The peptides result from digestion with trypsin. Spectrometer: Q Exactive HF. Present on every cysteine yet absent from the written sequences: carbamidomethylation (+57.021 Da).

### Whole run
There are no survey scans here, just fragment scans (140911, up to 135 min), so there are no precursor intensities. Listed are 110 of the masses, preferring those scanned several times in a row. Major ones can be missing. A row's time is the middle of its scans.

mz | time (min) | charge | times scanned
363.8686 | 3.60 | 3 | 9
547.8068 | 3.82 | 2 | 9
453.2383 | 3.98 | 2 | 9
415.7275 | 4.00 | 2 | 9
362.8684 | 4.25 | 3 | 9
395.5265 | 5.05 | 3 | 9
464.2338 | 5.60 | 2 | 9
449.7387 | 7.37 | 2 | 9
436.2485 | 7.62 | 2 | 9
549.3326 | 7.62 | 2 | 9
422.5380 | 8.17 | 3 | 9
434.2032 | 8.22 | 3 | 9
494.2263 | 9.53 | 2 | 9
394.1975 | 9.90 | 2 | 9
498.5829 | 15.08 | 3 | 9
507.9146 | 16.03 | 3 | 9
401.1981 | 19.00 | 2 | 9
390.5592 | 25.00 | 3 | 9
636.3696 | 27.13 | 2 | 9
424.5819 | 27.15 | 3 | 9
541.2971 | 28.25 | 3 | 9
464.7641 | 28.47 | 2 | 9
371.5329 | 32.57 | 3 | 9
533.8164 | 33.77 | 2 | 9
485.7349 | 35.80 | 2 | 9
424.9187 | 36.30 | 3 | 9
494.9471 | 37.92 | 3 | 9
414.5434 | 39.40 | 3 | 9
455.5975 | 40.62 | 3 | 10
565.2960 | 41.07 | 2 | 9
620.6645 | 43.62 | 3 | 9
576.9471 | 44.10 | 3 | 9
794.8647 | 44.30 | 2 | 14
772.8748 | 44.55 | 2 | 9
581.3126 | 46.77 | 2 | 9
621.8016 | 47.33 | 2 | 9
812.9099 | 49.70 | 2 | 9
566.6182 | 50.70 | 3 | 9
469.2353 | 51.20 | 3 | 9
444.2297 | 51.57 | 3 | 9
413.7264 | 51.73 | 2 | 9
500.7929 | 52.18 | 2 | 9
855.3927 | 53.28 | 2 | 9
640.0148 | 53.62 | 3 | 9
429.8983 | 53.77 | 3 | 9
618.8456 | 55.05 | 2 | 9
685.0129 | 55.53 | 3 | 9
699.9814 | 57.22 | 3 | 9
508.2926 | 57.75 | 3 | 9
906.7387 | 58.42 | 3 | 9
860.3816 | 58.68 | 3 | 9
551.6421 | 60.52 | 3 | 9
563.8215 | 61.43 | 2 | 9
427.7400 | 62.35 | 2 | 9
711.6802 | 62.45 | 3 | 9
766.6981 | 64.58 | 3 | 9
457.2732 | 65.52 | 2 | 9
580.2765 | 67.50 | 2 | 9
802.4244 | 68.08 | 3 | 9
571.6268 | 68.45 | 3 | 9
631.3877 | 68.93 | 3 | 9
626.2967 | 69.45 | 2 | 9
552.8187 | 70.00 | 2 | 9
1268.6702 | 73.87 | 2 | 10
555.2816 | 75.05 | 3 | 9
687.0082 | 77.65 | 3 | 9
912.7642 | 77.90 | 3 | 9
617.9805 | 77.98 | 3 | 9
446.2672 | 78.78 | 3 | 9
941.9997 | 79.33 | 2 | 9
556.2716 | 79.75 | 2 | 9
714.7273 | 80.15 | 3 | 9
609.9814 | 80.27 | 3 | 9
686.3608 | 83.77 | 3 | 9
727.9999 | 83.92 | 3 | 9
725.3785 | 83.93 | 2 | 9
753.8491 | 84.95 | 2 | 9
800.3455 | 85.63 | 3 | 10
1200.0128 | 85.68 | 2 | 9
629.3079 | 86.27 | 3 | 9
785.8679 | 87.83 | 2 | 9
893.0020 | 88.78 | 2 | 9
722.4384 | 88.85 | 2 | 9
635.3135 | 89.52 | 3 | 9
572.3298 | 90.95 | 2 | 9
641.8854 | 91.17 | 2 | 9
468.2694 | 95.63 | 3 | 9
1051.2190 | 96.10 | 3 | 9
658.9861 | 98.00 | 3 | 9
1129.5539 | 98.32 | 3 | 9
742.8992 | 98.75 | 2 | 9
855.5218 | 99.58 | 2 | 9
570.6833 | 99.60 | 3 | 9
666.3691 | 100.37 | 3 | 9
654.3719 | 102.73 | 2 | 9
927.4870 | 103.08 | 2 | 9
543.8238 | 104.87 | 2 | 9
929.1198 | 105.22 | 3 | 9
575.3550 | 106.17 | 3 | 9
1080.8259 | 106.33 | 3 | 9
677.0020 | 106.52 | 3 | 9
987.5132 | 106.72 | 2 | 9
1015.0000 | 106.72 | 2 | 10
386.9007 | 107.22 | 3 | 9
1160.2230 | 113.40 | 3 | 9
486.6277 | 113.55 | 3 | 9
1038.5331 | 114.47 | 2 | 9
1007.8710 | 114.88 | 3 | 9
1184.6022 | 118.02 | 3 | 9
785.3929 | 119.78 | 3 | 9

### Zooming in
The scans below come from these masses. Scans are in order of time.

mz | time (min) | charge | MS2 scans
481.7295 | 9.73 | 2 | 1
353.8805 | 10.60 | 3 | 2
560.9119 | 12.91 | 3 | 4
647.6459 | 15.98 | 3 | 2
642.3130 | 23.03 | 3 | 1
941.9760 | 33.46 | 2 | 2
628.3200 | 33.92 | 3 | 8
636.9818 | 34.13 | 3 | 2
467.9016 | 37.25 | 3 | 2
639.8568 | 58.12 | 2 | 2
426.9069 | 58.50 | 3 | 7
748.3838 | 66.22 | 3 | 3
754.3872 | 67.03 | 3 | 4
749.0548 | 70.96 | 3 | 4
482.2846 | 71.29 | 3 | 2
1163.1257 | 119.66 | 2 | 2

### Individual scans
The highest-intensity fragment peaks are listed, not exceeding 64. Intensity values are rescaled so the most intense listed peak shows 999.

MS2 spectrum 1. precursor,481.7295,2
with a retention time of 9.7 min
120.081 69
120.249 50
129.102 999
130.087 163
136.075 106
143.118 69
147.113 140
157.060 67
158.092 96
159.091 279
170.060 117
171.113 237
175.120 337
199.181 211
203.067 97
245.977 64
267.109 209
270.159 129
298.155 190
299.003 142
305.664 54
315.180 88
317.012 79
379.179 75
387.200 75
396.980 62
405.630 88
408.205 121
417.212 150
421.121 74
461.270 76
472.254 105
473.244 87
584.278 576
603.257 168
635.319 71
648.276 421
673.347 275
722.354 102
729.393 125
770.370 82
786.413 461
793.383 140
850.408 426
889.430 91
Matched peaks: {"158.092": "y1-NH3+", "159.091": "immonium W", "175.120": "y1+", "267.109": "y5-H2O++", "298.155": "b2-NH3+", "315.180": "b2+", "379.179": "y3+", "584.278": "b5+", "648.276": "y6+"}
Proposed sequence: KWPGDM[Oxidation]GR 90%

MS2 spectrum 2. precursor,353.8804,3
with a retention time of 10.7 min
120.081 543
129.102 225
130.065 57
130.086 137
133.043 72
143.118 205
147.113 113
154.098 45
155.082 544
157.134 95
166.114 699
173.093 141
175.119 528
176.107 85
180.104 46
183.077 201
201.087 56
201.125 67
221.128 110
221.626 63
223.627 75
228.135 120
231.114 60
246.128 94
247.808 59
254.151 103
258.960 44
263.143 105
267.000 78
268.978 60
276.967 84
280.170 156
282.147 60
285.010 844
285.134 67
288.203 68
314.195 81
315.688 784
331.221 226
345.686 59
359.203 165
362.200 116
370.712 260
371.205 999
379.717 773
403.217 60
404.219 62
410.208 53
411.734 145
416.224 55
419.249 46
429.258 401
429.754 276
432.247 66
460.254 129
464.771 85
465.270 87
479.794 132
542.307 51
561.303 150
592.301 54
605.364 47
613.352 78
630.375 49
Matched peaks: {"166.114": "y2++", "175.119": "y1+", "223.627": "y3++", "228.135": "internal-VQ", "280.170": "y4++", "314.195": "y2-NH3+", "315.688": "y5++", "331.221": "y2+", "370.712": "y6-H2O++", "371.205": "y6-NH3++", "379.717": "y6++", "464.771": "y8++", "465.270": "y8++ iso1", "542.307": "y4-NH3+", "630.375": "y5+"}
Proposed sequence: KAVQALDRR picked at isotope +3 90%

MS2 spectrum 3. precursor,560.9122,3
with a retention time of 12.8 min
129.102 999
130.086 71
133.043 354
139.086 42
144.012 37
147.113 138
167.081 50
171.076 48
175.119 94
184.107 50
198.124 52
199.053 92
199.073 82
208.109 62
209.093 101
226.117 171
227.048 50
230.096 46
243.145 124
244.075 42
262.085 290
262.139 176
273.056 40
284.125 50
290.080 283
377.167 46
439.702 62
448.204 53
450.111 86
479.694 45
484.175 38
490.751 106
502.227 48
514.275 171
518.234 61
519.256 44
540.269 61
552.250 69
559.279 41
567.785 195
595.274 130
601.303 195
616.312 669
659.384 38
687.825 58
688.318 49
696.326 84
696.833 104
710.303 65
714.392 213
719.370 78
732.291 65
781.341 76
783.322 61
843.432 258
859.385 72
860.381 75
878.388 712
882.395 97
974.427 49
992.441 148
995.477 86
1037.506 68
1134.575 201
Matched peaks: {"133.043": "a1+", "175.119": "y1+", "262.085": "a2+", "290.080": "b2+", "450.111": "b3+", "484.175": "b8++", "490.751": "y8++", "514.275": "y4+", "518.234": "internal-PPGHE", "519.256": "y9++", "559.279": "y10-NH3++", "567.785": "y10++", "601.303": "y5+", "616.312": "y11++", "687.825": "y12-NH3++", "696.326": "y12++", "696.833": "y12++ iso1", "714.392": "y6+", "843.432": "y7+", "1037.506": "y9+", "1134.575": "y10+"}
Proposed sequence: CECPPGHELSPNQR 99%

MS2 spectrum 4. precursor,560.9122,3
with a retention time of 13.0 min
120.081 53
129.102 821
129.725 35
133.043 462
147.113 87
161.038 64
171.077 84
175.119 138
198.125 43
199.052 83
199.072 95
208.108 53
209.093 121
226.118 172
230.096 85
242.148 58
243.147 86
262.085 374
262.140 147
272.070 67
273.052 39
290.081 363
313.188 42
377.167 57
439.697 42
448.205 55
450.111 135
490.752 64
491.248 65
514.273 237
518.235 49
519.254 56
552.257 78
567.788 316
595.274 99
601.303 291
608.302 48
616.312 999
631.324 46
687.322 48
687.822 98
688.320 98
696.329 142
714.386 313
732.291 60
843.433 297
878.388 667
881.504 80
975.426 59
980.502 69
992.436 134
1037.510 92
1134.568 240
Same precursor as scan 3 and at about the same time. The peaks in common include that scan's y7+, y8++, y9+, y9++, y10+, y10++, y11++ and y12++.
Matched peaks: {"133.043": "a1+", "175.119": "y1+", "262.085": "a2+", "272.070": "b2-H2O+", "290.081": "b2+", "450.111": "b3+", "490.752": "y8++", "514.273": "y4+", "518.235": "internal-PPGHE", "519.254": "y9++", "567.788": "y10++", "601.303": "y5+", "616.312": "y11++", "631.324": "internal-PPGHEL", "687.322": "y12-H2O++", "687.822": "y12-NH3++", "688.320": "y12-NH3++ iso1", "696.329": "y12++", "714.386": "y6+", "843.433": "y7+", "980.502": "y8+", "1037.510": "y9+", "1134.568": "y10+"}
Proposed sequence: CECPPGHELSPNQR 99%

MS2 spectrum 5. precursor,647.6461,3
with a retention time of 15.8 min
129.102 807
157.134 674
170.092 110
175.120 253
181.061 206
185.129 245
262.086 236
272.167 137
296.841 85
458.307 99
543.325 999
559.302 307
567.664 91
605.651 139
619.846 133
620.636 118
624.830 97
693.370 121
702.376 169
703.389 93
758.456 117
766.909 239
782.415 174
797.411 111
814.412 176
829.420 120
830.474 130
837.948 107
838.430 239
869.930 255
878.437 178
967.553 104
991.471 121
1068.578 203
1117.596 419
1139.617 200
Matched peaks: {"175.120": "y1+", "262.086": "b2+", "272.167": "y5++", "543.325": "y5+", "559.302": "y10++", "758.456": "y7+", "766.909": "y14++", "1117.596": "y10+"}
Proposed sequence: NM[Oxidation]M[Oxidation]GETKPFDSKPGTIR 90%

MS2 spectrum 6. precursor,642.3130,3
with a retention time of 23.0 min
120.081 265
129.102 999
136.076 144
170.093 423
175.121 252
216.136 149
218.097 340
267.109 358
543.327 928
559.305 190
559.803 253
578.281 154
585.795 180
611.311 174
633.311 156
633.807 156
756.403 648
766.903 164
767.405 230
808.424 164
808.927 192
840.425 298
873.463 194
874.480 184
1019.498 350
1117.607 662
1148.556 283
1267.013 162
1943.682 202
Against scan 5, the neutral mass is about 16.00 Da lighter. The peaks in common include scan 5's y1+, y5+, y10+, y10++ and y14++.
Matched peaks: {"120.081": "immonium F", "175.121": "y1+", "218.097": "a2+", "543.327": "y5+", "559.305": "y10++", "559.803": "y10++ iso1", "766.903": "y14++", "767.405": "y14++ iso1", "808.424": "y15-CH4SO++", "808.927": "y15-CH4SO++ iso1", "840.425": "y15++", "1117.607": "y10+"}
Proposed sequence: NMM[Oxidation]GETKPFDSKPGTIR 85%

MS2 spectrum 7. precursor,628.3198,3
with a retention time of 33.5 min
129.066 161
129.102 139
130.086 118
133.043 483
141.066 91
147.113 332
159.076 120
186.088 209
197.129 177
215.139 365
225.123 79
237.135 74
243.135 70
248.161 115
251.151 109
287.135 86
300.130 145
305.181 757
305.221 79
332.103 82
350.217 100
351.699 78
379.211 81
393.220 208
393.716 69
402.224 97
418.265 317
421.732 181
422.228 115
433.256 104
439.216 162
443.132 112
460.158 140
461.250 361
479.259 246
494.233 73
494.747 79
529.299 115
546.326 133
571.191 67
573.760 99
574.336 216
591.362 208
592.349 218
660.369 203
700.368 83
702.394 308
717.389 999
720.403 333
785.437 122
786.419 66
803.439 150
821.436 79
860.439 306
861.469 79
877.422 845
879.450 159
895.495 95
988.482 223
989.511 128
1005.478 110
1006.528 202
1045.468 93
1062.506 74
Matched peaks: {"129.102": "y1-H2O+", "130.086": "y1-NH3+", "133.043": "immonium C(cam)", "141.066": "internal-TG-H2O", "147.113": "y1+", "159.076": "internal-TG", "186.088": "internal-GQ", "215.139": "a2+", "225.123": "b2-H2O+", "237.135": "internal-VH", "243.135": "b2+", "248.161": "y2+", "251.151": "internal-HL", "287.135": "internal-QTG", "300.130": "internal-GNQ", "305.181": "y3+", "332.103": "internal-CGN", "350.217": "internal-IVH", "351.699": "b6-H2O++", "379.211": "internal-HLQ", "402.224": "b7-H2O++", "418.265": "y4+", "439.216": "y8++", "460.158": "internal-QCGN", "461.250": "b4-H2O+", "479.259": "b4+", "494.233": "y9-H2O++", "529.299": "y5-NH3+", "546.326": "y5+", "573.760": "y11-NH3++", "574.336": "b5-H2O+", "592.349": "b5+", "660.369": "y6+", "700.368": "y7-NH3+", "702.394": "b6-H2O+", "717.389": "y7+", "720.403": "b6+", "803.439": "b7-H2O+", "877.422": "y8+", "989.511": "b9-NH3+", "1005.478": "y9+", "1006.528": "b9+", "1045.468": "y10-NH3+", "1062.506": "y10+"}
Proposed sequence: EIVHLQTGQCGNQIGTK 99%

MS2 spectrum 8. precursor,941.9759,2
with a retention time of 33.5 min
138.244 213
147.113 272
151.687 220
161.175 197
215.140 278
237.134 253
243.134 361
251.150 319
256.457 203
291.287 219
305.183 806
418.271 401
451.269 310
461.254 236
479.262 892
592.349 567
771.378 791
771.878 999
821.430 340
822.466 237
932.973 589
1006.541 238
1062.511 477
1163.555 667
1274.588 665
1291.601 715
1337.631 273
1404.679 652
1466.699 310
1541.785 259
Same neutral mass as scan 7, in a different charge state and at about the same time. Recurring here: scan 7's b2+, b4+, b5+, b9+, y1+, y3+, y4+ and y10+.
Matched peaks: {"147.113": "y1+", "215.140": "a2+", "237.134": "internal-VH", "243.134": "b2+", "251.150": "internal-HL", "305.183": "y3+", "418.271": "y4+", "451.269": "a4+", "461.254": "b4-H2O+", "479.262": "b4+", "592.349": "b5+", "771.378": "y14++", "771.878": "y14++ iso1", "932.973": "parent-H2O++", "1006.541": "b9+", "1062.511": "y10+", "1163.555": "y11+", "1274.588": "y12-NH3+", "1291.601": "y12+", "1337.631": "b12+", "1404.679": "y13+"}
Proposed sequence: EIVHLQTGQCGNQIGTK 99%

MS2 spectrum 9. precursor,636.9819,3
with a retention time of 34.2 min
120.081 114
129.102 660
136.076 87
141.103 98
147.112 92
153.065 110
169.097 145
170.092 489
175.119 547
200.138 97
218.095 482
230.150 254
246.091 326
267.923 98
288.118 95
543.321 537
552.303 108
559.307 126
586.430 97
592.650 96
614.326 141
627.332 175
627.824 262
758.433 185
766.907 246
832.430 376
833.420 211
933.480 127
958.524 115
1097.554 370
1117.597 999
Against scan 6, the neutral mass is about 15.99 Da lighter. Shared peaks include scan 6's y1+, y5+, y10+, y10++ and y14++. Moved by the same mass, divided by the ion's charge: that scan's y15++ to 832.430.
Matched peaks: {"120.081": "immonium F", "175.119": "y1+", "218.095": "a2+", "230.150": "internal-TK", "246.091": "b2+", "288.118": "internal-GET", "543.321": "y5+", "559.307": "y10++", "766.907": "y14++", "832.430": "y15++", "1117.597": "y10+"}
Proposed sequence: NMMGETKPFDSKPGTIR 90%

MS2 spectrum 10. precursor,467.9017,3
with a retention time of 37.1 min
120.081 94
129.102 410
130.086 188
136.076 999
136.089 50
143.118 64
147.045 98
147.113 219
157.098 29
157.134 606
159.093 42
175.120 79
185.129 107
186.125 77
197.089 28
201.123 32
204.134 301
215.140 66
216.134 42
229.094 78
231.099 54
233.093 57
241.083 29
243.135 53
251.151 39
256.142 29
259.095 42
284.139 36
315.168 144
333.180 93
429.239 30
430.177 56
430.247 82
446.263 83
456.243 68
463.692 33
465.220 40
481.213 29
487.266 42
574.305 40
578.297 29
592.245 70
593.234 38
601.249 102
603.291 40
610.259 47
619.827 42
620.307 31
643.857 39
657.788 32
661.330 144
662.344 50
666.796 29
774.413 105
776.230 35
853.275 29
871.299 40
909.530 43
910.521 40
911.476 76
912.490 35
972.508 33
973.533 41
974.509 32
Matched peaks: {"129.102": "y1-H2O+", "130.086": "y1-NH3+", "136.076": "immonium Y", "147.113": "y1+", "159.093": "immonium W", "430.247": "y3+", "456.243": "y8++", "465.220": "internal-NNVH", "574.305": "y5+", "619.827": "y11++", "661.330": "y6+", "774.413": "y7+", "911.476": "y8+"}
Proposed sequence: YNNVHISGSPWK 99%

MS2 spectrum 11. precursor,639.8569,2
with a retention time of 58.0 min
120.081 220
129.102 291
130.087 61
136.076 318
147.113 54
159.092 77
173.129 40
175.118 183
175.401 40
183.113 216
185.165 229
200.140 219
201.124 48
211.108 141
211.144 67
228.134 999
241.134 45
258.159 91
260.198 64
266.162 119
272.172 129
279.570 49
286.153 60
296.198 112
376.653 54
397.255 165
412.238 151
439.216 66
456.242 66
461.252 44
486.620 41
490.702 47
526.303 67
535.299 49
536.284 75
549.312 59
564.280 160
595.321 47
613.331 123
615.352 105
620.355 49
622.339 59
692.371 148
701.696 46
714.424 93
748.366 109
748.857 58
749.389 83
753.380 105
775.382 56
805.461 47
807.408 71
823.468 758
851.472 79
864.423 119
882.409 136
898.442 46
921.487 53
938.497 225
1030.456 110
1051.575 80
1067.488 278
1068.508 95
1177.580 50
Matched peaks: {"200.140": "a2+", "211.108": "b2-NH3+", "228.134": "b2+", "260.198": "y2+", "397.255": "y3+", "412.238": "y7++", "439.216": "b4-NH3+", "456.242": "b4+", "526.303": "y4+", "564.280": "internal-PLSEH", "595.321": "y5-H2O+", "613.331": "y5+", "692.371": "internal-PLSEHK", "805.461": "y7-H2O+", "823.468": "y7+", "938.497": "y8+", "1051.575": "y9+"}
Proposed sequence: LNIDPLSEHKI 99%

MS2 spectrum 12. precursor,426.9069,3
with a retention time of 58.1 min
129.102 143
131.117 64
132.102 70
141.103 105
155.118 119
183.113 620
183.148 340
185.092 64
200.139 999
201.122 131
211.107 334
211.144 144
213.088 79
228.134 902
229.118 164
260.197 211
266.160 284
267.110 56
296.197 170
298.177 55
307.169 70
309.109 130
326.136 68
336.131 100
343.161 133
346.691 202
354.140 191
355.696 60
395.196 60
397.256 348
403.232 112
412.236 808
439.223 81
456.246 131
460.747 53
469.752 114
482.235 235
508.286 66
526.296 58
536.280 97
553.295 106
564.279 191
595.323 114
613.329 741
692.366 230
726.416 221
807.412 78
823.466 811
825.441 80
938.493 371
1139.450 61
Same neutral mass as scan 11, at another charge and at about the same time. Shared peaks include scan 11's b4+, y2+, y3+, y4+, y5+, y7+, y7++ and y8+.
Matched peaks: {"132.102": "y1+", "183.113": "internal-LS-H2O", "183.148": "internal-PL-CO", "185.092": "internal-DP-CO", "200.139": "a2+", "201.122": "internal-LS", "211.107": "b2-NH3+", "211.144": "internal-PL", "213.088": "internal-DP", "228.134": "b2+", "229.118": "internal-ID", "260.197": "y2+", "266.160": "internal-HK", "267.110": "internal-EH", "298.177": "internal-PLS", "307.169": "y5++", "336.131": "internal-SEH-H2O", "343.161": "internal-NID", "354.140": "internal-SEH", "397.256": "y3+", "403.232": "y7-H2O++", "412.236": "y7++", "439.223": "b4-NH3+", "456.246": "b4+", "460.747": "y8-H2O++", "469.752": "y8++", "482.235": "internal-SEHK", "508.286": "y4-H2O+", "526.296": "y4+", "553.295": "b5+", "564.279": "internal-PLSEH", "595.323": "y5-H2O+", "613.329": "y5+", "726.416": "y6+", "823.466": "y7+", "938.493": "y8+"}
Proposed sequence: LNIDPLSEHKI 99%

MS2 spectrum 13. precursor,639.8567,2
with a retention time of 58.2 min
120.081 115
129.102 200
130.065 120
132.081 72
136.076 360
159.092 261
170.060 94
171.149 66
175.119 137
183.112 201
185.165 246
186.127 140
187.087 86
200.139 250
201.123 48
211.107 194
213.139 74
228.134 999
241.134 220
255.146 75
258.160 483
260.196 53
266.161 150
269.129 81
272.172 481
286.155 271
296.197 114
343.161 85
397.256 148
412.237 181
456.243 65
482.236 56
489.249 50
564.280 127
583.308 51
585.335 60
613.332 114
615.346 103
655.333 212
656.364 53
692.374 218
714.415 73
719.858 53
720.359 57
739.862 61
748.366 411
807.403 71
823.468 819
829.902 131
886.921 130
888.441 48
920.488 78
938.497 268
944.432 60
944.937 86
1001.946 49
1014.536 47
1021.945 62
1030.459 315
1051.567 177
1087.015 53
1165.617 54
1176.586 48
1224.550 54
The same neutral mass as scan 12, in a different charge state and at about the same time. Shared peaks include scan 12's b2+, b4+, y2+, y3+, y5+, y7+, y7++ and y8+.
Matched peaks: {"200.139": "a2+", "211.107": "b2-NH3+", "228.134": "b2+", "260.196": "y2+", "343.161": "internal-NID", "397.256": "y3+", "412.237": "y7++", "456.243": "b4+", "482.236": "internal-SEHK", "564.280": "internal-PLSEH", "583.308": "y10++", "613.332": "y5+", "692.374": "internal-PLSEHK", "823.468": "y7+", "920.488": "y8-H2O+", "938.497": "y8+", "1051.567": "y9+", "1165.617": "y10+"}
Proposed sequence: LNIDPLSEHKI 99%

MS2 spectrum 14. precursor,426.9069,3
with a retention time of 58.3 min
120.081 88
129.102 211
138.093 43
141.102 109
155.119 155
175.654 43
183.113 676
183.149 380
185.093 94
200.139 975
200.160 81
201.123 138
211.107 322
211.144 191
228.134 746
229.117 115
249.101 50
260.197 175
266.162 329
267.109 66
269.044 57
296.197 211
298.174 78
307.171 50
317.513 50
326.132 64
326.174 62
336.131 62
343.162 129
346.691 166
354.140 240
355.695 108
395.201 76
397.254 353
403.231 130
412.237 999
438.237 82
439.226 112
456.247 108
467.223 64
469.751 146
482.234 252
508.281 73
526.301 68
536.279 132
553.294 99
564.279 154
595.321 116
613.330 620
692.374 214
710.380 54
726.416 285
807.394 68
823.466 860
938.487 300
Same precursor as scan 12 and at about the same time. Recurring here: that scan's y4+, y5+, y5++, y6+, y7+, y7++, y8+ and y8++.
Matched peaks: {"183.113": "internal-LS-H2O", "183.149": "internal-PL-CO", "200.139": "a2+", "201.123": "internal-LS", "211.107": "b2-NH3+", "211.144": "internal-PL", "228.134": "b2+", "229.117": "internal-ID", "249.101": "internal-EH-H2O", "260.197": "y2+", "266.162": "internal-HK", "267.109": "internal-EH", "298.174": "internal-PLS", "307.171": "y5++", "336.131": "internal-SEH-H2O", "343.162": "internal-NID", "354.140": "internal-SEH", "395.201": "internal-EHK", "397.254": "y3+", "403.231": "y7-H2O++", "412.237": "y7++", "438.237": "b4-H2O+", "439.226": "b4-NH3+", "456.247": "b4+", "467.223": "internal-LSEH", "469.751": "y8++", "482.234": "internal-SEHK", "508.281": "y4-H2O+", "526.301": "y4+", "536.279": "b5-NH3+", "553.294": "b5+", "564.279": "internal-PLSEH", "595.321": "y5-H2O+", "613.330": "y5+", "692.374": "internal-PLSEHK", "726.416": "y6+", "823.466": "y7+", "938.487": "y8+"}
Proposed sequence: LNIDPLSEHKI 99%

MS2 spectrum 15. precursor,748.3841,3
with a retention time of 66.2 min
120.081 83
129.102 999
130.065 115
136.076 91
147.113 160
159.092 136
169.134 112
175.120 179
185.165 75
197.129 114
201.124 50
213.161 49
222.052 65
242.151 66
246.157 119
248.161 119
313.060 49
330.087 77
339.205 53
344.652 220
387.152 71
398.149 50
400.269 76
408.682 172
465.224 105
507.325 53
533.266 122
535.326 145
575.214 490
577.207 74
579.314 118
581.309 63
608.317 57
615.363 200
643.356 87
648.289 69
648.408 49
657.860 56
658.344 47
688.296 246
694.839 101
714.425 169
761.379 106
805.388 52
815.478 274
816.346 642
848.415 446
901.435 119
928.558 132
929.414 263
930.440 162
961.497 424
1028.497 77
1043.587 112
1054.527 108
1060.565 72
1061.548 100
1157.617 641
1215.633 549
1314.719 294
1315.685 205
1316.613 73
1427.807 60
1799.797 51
Matched peaks: {"175.120": "y1+", "387.152": "internal-VGDD", "400.269": "y3+", "575.214": "b6+", "608.317": "y11++", "615.363": "y5+", "657.860": "y12++", "688.296": "b7+", "714.425": "y6+", "815.478": "y7+", "816.346": "b8+", "928.558": "y8+", "1028.497": "b10+", "1043.587": "y9+", "1215.633": "y11+", "1314.719": "y12+", "1427.807": "y13+"}
Proposed sequence: M[Oxidation]TAGTN[Ammonia-loss]IQIVGDDLTVTNPKR 65%

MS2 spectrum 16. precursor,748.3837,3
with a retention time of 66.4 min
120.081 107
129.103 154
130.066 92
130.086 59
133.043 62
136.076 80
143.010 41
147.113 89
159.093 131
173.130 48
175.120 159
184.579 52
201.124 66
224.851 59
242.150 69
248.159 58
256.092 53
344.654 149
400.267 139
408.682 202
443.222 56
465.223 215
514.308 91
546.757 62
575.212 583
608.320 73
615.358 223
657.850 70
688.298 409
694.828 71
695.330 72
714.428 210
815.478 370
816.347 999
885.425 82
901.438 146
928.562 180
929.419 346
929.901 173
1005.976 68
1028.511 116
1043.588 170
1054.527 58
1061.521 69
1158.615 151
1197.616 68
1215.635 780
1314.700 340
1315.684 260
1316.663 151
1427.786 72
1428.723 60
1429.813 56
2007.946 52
Matched peaks: {"173.130": "internal-TV-CO", "175.120": "y1+", "201.124": "internal-TV", "242.150": "internal-IQ", "256.092": "internal-GTN[Ammonia-loss]", "400.267": "y3+", "514.308": "y4+", "575.212": "b6+", "608.320": "y11++", "615.358": "y5+", "657.850": "y12++", "688.298": "b7+", "714.428": "y6+", "815.478": "y7+", "816.347": "b8+", "928.562": "y8+", "1028.511": "b10+", "1043.588": "y9+", "1158.615": "y10+", "1197.616": "y11-H2O+", "1215.635": "y11+", "1314.700": "y12+", "1427.786": "y13+"}
Proposed sequence: M[Oxidation]TAGTN[Ammonia-loss]IQIVGDDLTVTNPKR 65%

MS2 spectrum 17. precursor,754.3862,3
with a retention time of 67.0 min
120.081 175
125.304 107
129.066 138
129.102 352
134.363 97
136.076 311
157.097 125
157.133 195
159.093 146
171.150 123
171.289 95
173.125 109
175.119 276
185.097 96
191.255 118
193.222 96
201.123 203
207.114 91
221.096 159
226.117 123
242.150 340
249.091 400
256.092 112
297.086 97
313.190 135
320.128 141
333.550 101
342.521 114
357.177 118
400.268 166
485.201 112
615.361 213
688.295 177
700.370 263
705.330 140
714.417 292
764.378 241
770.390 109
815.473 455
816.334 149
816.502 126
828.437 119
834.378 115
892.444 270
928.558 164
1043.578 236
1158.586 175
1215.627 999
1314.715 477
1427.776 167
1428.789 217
Matched peaks: {"129.066": "internal-AG", "129.102": "internal-VG-CO", "157.097": "internal-VG", "175.119": "y1+", "201.123": "internal-TV", "221.096": "a2+", "242.150": "internal-IQ", "249.091": "b2+", "320.128": "b3+", "357.177": "internal-N[Deamidated]IQ", "400.268": "y3+", "615.361": "y5+", "688.295": "b7-H2O+", "714.417": "y6+", "815.473": "y7+", "834.378": "b8+", "928.558": "y8+", "1043.578": "y9+", "1215.627": "y11+", "1314.715": "y12+", "1427.776": "y13+", "1428.789": "y13+ iso1"}
Proposed sequence: M[Oxidation]TAGTN[Deamidated]IQIVGDDLTVTNPKR 55%; or M[Oxidation]TAGTNIQ[Deamidated]IVGDDLTVTNPKR 30%

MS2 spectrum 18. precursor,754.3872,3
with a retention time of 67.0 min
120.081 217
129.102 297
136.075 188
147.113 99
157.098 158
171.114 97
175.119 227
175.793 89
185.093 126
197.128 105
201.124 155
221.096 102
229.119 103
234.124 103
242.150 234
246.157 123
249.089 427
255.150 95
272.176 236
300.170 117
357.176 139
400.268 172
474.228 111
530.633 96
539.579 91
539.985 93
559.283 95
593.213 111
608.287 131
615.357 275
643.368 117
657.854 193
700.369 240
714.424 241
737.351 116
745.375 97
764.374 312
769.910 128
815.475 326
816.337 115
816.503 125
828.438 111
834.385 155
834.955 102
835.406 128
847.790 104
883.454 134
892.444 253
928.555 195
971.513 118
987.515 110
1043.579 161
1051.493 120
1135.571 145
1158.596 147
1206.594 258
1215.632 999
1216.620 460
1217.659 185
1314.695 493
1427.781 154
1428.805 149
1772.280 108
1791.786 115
Matched peaks: {"175.119": "y1+", "185.093": "b2-CH4SO+", "221.096": "a2+", "249.089": "b2+", "357.176": "internal-N[Deamidated]IQ", "400.268": "y3+", "593.213": "b6+", "615.357": "y5+", "657.854": "y12++", "714.424": "y6+", "769.910": "y14-NH3++", "815.475": "y7+", "834.955": "y15++", "883.454": "b9-CH4SO+", "928.555": "y8+", "971.513": "y18++", "1043.579": "y9+", "1158.596": "y10+", "1215.632": "y11+", "1314.695": "y12+", "1427.781": "y13+"}
Proposed sequence: M[Oxidation]TAGTN[Deamidated]IQIVGDDLTVTNPKR 90%

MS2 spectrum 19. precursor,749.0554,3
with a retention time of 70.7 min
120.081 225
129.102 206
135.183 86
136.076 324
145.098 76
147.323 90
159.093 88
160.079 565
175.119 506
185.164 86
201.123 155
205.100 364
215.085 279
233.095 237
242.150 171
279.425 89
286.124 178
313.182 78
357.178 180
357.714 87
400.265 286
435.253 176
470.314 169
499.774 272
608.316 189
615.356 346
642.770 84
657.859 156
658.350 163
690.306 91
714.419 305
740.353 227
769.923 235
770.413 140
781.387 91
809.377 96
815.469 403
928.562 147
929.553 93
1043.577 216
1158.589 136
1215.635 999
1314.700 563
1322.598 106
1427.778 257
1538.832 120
Relative to scan 18, this peptide measures about 16.00 Da lighter. Recurring here: that scan's y7+, y8+, y9+, y10+, y11+, y12+, y12++ and y13+. Shifted by that mass: scan 18's b2+ to 233.095.
Matched peaks: {"175.119": "y1+", "201.123": "internal-TV", "205.100": "a2+", "215.085": "b2-H2O+", "233.095": "b2+", "242.150": "internal-IQ", "286.124": "b3-H2O+", "357.178": "internal-N[Deamidated]IQ", "357.714": "y6++", "400.265": "y3+", "608.316": "y11++", "615.356": "y5+", "657.859": "y12++", "690.306": "b7+", "714.419": "y6+", "769.923": "y14-NH3++", "815.469": "y7+", "928.562": "y8+", "1043.577": "y9+", "1158.589": "y10+", "1215.635": "y11+", "1314.700": "y12+", "1427.778": "y13+", "1538.832": "y14-NH3+"}
Proposed sequence: MTAGTN[Deamidated]IQIVGDDLTVTNPKR 85%

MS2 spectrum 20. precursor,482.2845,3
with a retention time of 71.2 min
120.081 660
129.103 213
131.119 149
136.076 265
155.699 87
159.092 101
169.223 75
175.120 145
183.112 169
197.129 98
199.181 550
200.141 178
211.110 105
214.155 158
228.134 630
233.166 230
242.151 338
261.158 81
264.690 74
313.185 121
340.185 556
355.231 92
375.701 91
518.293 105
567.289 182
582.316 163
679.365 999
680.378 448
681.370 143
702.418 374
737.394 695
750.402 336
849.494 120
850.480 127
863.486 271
Matched peaks: {"175.120": "y1+", "200.141": "a2+", "211.110": "b2-NH3+", "228.134": "b2+", "313.185": "internal-QLA", "340.185": "y7++", "375.701": "y8++", "582.316": "y6+", "679.365": "y7+", "750.402": "y8+", "863.486": "y9+"}
Proposed sequence: LNLLQLAPGGHVGR 90%

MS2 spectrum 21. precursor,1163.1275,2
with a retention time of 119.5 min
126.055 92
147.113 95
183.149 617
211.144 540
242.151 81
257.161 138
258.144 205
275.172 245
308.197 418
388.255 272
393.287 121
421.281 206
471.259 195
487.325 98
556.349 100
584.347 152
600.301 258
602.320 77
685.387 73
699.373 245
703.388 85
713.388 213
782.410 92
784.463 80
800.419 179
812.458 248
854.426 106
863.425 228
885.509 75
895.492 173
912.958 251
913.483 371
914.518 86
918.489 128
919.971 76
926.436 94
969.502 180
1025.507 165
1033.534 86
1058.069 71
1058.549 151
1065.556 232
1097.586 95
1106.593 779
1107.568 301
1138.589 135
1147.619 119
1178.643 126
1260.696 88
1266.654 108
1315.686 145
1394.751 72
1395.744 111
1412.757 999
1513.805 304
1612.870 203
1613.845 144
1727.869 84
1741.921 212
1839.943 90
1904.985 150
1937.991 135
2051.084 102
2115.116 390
Matched peaks: {"147.113": "y1+", "183.149": "a2+", "211.144": "b2+", "242.151": "internal-IQ", "257.161": "y2-H2O+", "258.144": "y2-NH3+", "275.172": "y2+", "308.197": "b3+", "388.255": "y3+", "393.287": "a4+", "421.281": "b4+", "471.259": "internal-PPLY", "487.325": "y4+", "556.349": "a5+", "584.347": "b5+", "600.301": "internal-PPLYE", "602.320": "internal-PLYEV", "685.387": "y6-H2O+", "699.373": "internal-PPLYEV", "713.388": "b6+", "784.463": "a7+", "800.419": "y7-NH3+", "812.458": "b7+", "895.492": "b8-H2O+", "918.489": "y8+", "919.971": "b16++", "969.502": "b17++", "1058.069": "y18++", "1065.556": "y9+", "1097.586": "y19-H2O++", "1106.593": "y19++", "1147.619": "b10+", "1178.643": "y10+", "1260.696": "b11+", "1315.686": "y11+", "1394.751": "y12-H2O+", "1395.744": "y12-NH3+", "1412.757": "y12+", "1513.805": "y13+", "1612.870": "y14+", "1741.921": "y15+", "1904.985": "y16+", "1937.991": "b17+", "2051.084": "b18+", "2115.116": "y18+"}
Proposed sequence: LPPLYEVTPHLFTNSEVIQK 99%

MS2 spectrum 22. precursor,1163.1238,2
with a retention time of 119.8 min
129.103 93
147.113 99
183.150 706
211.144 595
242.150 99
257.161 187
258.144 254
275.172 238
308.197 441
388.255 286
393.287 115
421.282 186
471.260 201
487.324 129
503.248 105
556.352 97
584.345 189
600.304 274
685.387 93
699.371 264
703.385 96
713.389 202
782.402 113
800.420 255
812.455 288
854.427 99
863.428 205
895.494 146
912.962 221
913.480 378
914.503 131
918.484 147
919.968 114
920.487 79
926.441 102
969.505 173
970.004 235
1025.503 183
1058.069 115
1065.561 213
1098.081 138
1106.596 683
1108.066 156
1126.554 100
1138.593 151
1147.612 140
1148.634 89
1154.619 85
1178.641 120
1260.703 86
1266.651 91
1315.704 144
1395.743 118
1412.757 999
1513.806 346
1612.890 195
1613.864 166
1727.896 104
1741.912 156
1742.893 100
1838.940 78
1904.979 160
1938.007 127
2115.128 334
The same precursor as scan 21 and at about the same time. Recurring here: that scan's y11+, y12+, y13+, y15+, y16+, y18+, y18++ and y19++.
Matched peaks: {"129.103": "y1-H2O+", "147.113": "y1+", "183.150": "a2+", "211.144": "b2+", "242.150": "internal-IQ", "257.161": "y2-H2O+", "258.144": "y2-NH3+", "275.172": "y2+", "308.197": "b3+", "388.255": "y3+", "393.287": "a4+", "421.282": "b4+", "471.260": "internal-PPLY", "487.324": "y4+", "503.248": "internal-PLYE", "556.352": "a5+", "584.345": "b5+", "600.304": "internal-PPLYE", "685.387": "y6-H2O+", "699.371": "internal-PPLYEV", "713.389": "b6+", "800.420": "y7-NH3+", "812.455": "b7+", "895.494": "b8-H2O+", "918.484": "y8+", "919.968": "b16++", "969.505": "b17++", "970.004": "b17++ iso1", "1058.069": "y18++", "1065.561": "y9+", "1098.081": "y19-NH3++", "1106.596": "y19++", "1147.612": "b10+", "1154.619": "parent-NH3++", "1178.641": "y10+", "1260.703": "b11+", "1315.704": "y11+", "1395.743": "y12-NH3+", "1412.757": "y12+", "1513.806": "y13+", "1741.912": "y15+", "1838.940": "b16+", "1904.979": "y16+", "1938.007": "b17+", "2115.128": "y18+"}
Proposed sequence: LPPLYEVTPHLFTNSEVIQK 99%

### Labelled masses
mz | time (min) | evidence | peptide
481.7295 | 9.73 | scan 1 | KWPGDM[Oxidation]GR
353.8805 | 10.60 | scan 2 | KAVQALDRR picked at isotope +3
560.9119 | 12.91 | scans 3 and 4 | CECPPGHELSPNQR
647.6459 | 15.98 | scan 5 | NM[Oxidation]M[Oxidation]GETKPFDSKPGTIR
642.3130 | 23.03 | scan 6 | NMM[Oxidation]GETKPFDSKPGTIR
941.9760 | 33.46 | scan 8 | EIVHLQTGQCGNQIGTK
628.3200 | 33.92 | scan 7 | EIVHLQTGQCGNQIGTK
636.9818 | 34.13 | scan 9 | NMMGETKPFDSKPGTIR
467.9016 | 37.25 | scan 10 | YNNVHISGSPWK
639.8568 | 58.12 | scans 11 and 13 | LNIDPLSEHKI
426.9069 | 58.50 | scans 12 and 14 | LNIDPLSEHKI
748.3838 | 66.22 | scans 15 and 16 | M[Oxidation]TAGTN[Ammonia-loss]IQIVGDDLTVTNPKR (uncertain)
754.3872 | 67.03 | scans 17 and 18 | M[Oxidation]TAGTN[Deamidated]IQIVGDDLTVTNPKR
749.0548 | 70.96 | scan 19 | MTAGTN[Deamidated]IQIVGDDLTVTNPKR
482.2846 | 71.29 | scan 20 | LNLLQLAPGGHVGR
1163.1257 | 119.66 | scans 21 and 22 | LPPLYEVTPHLFTNSEVIQK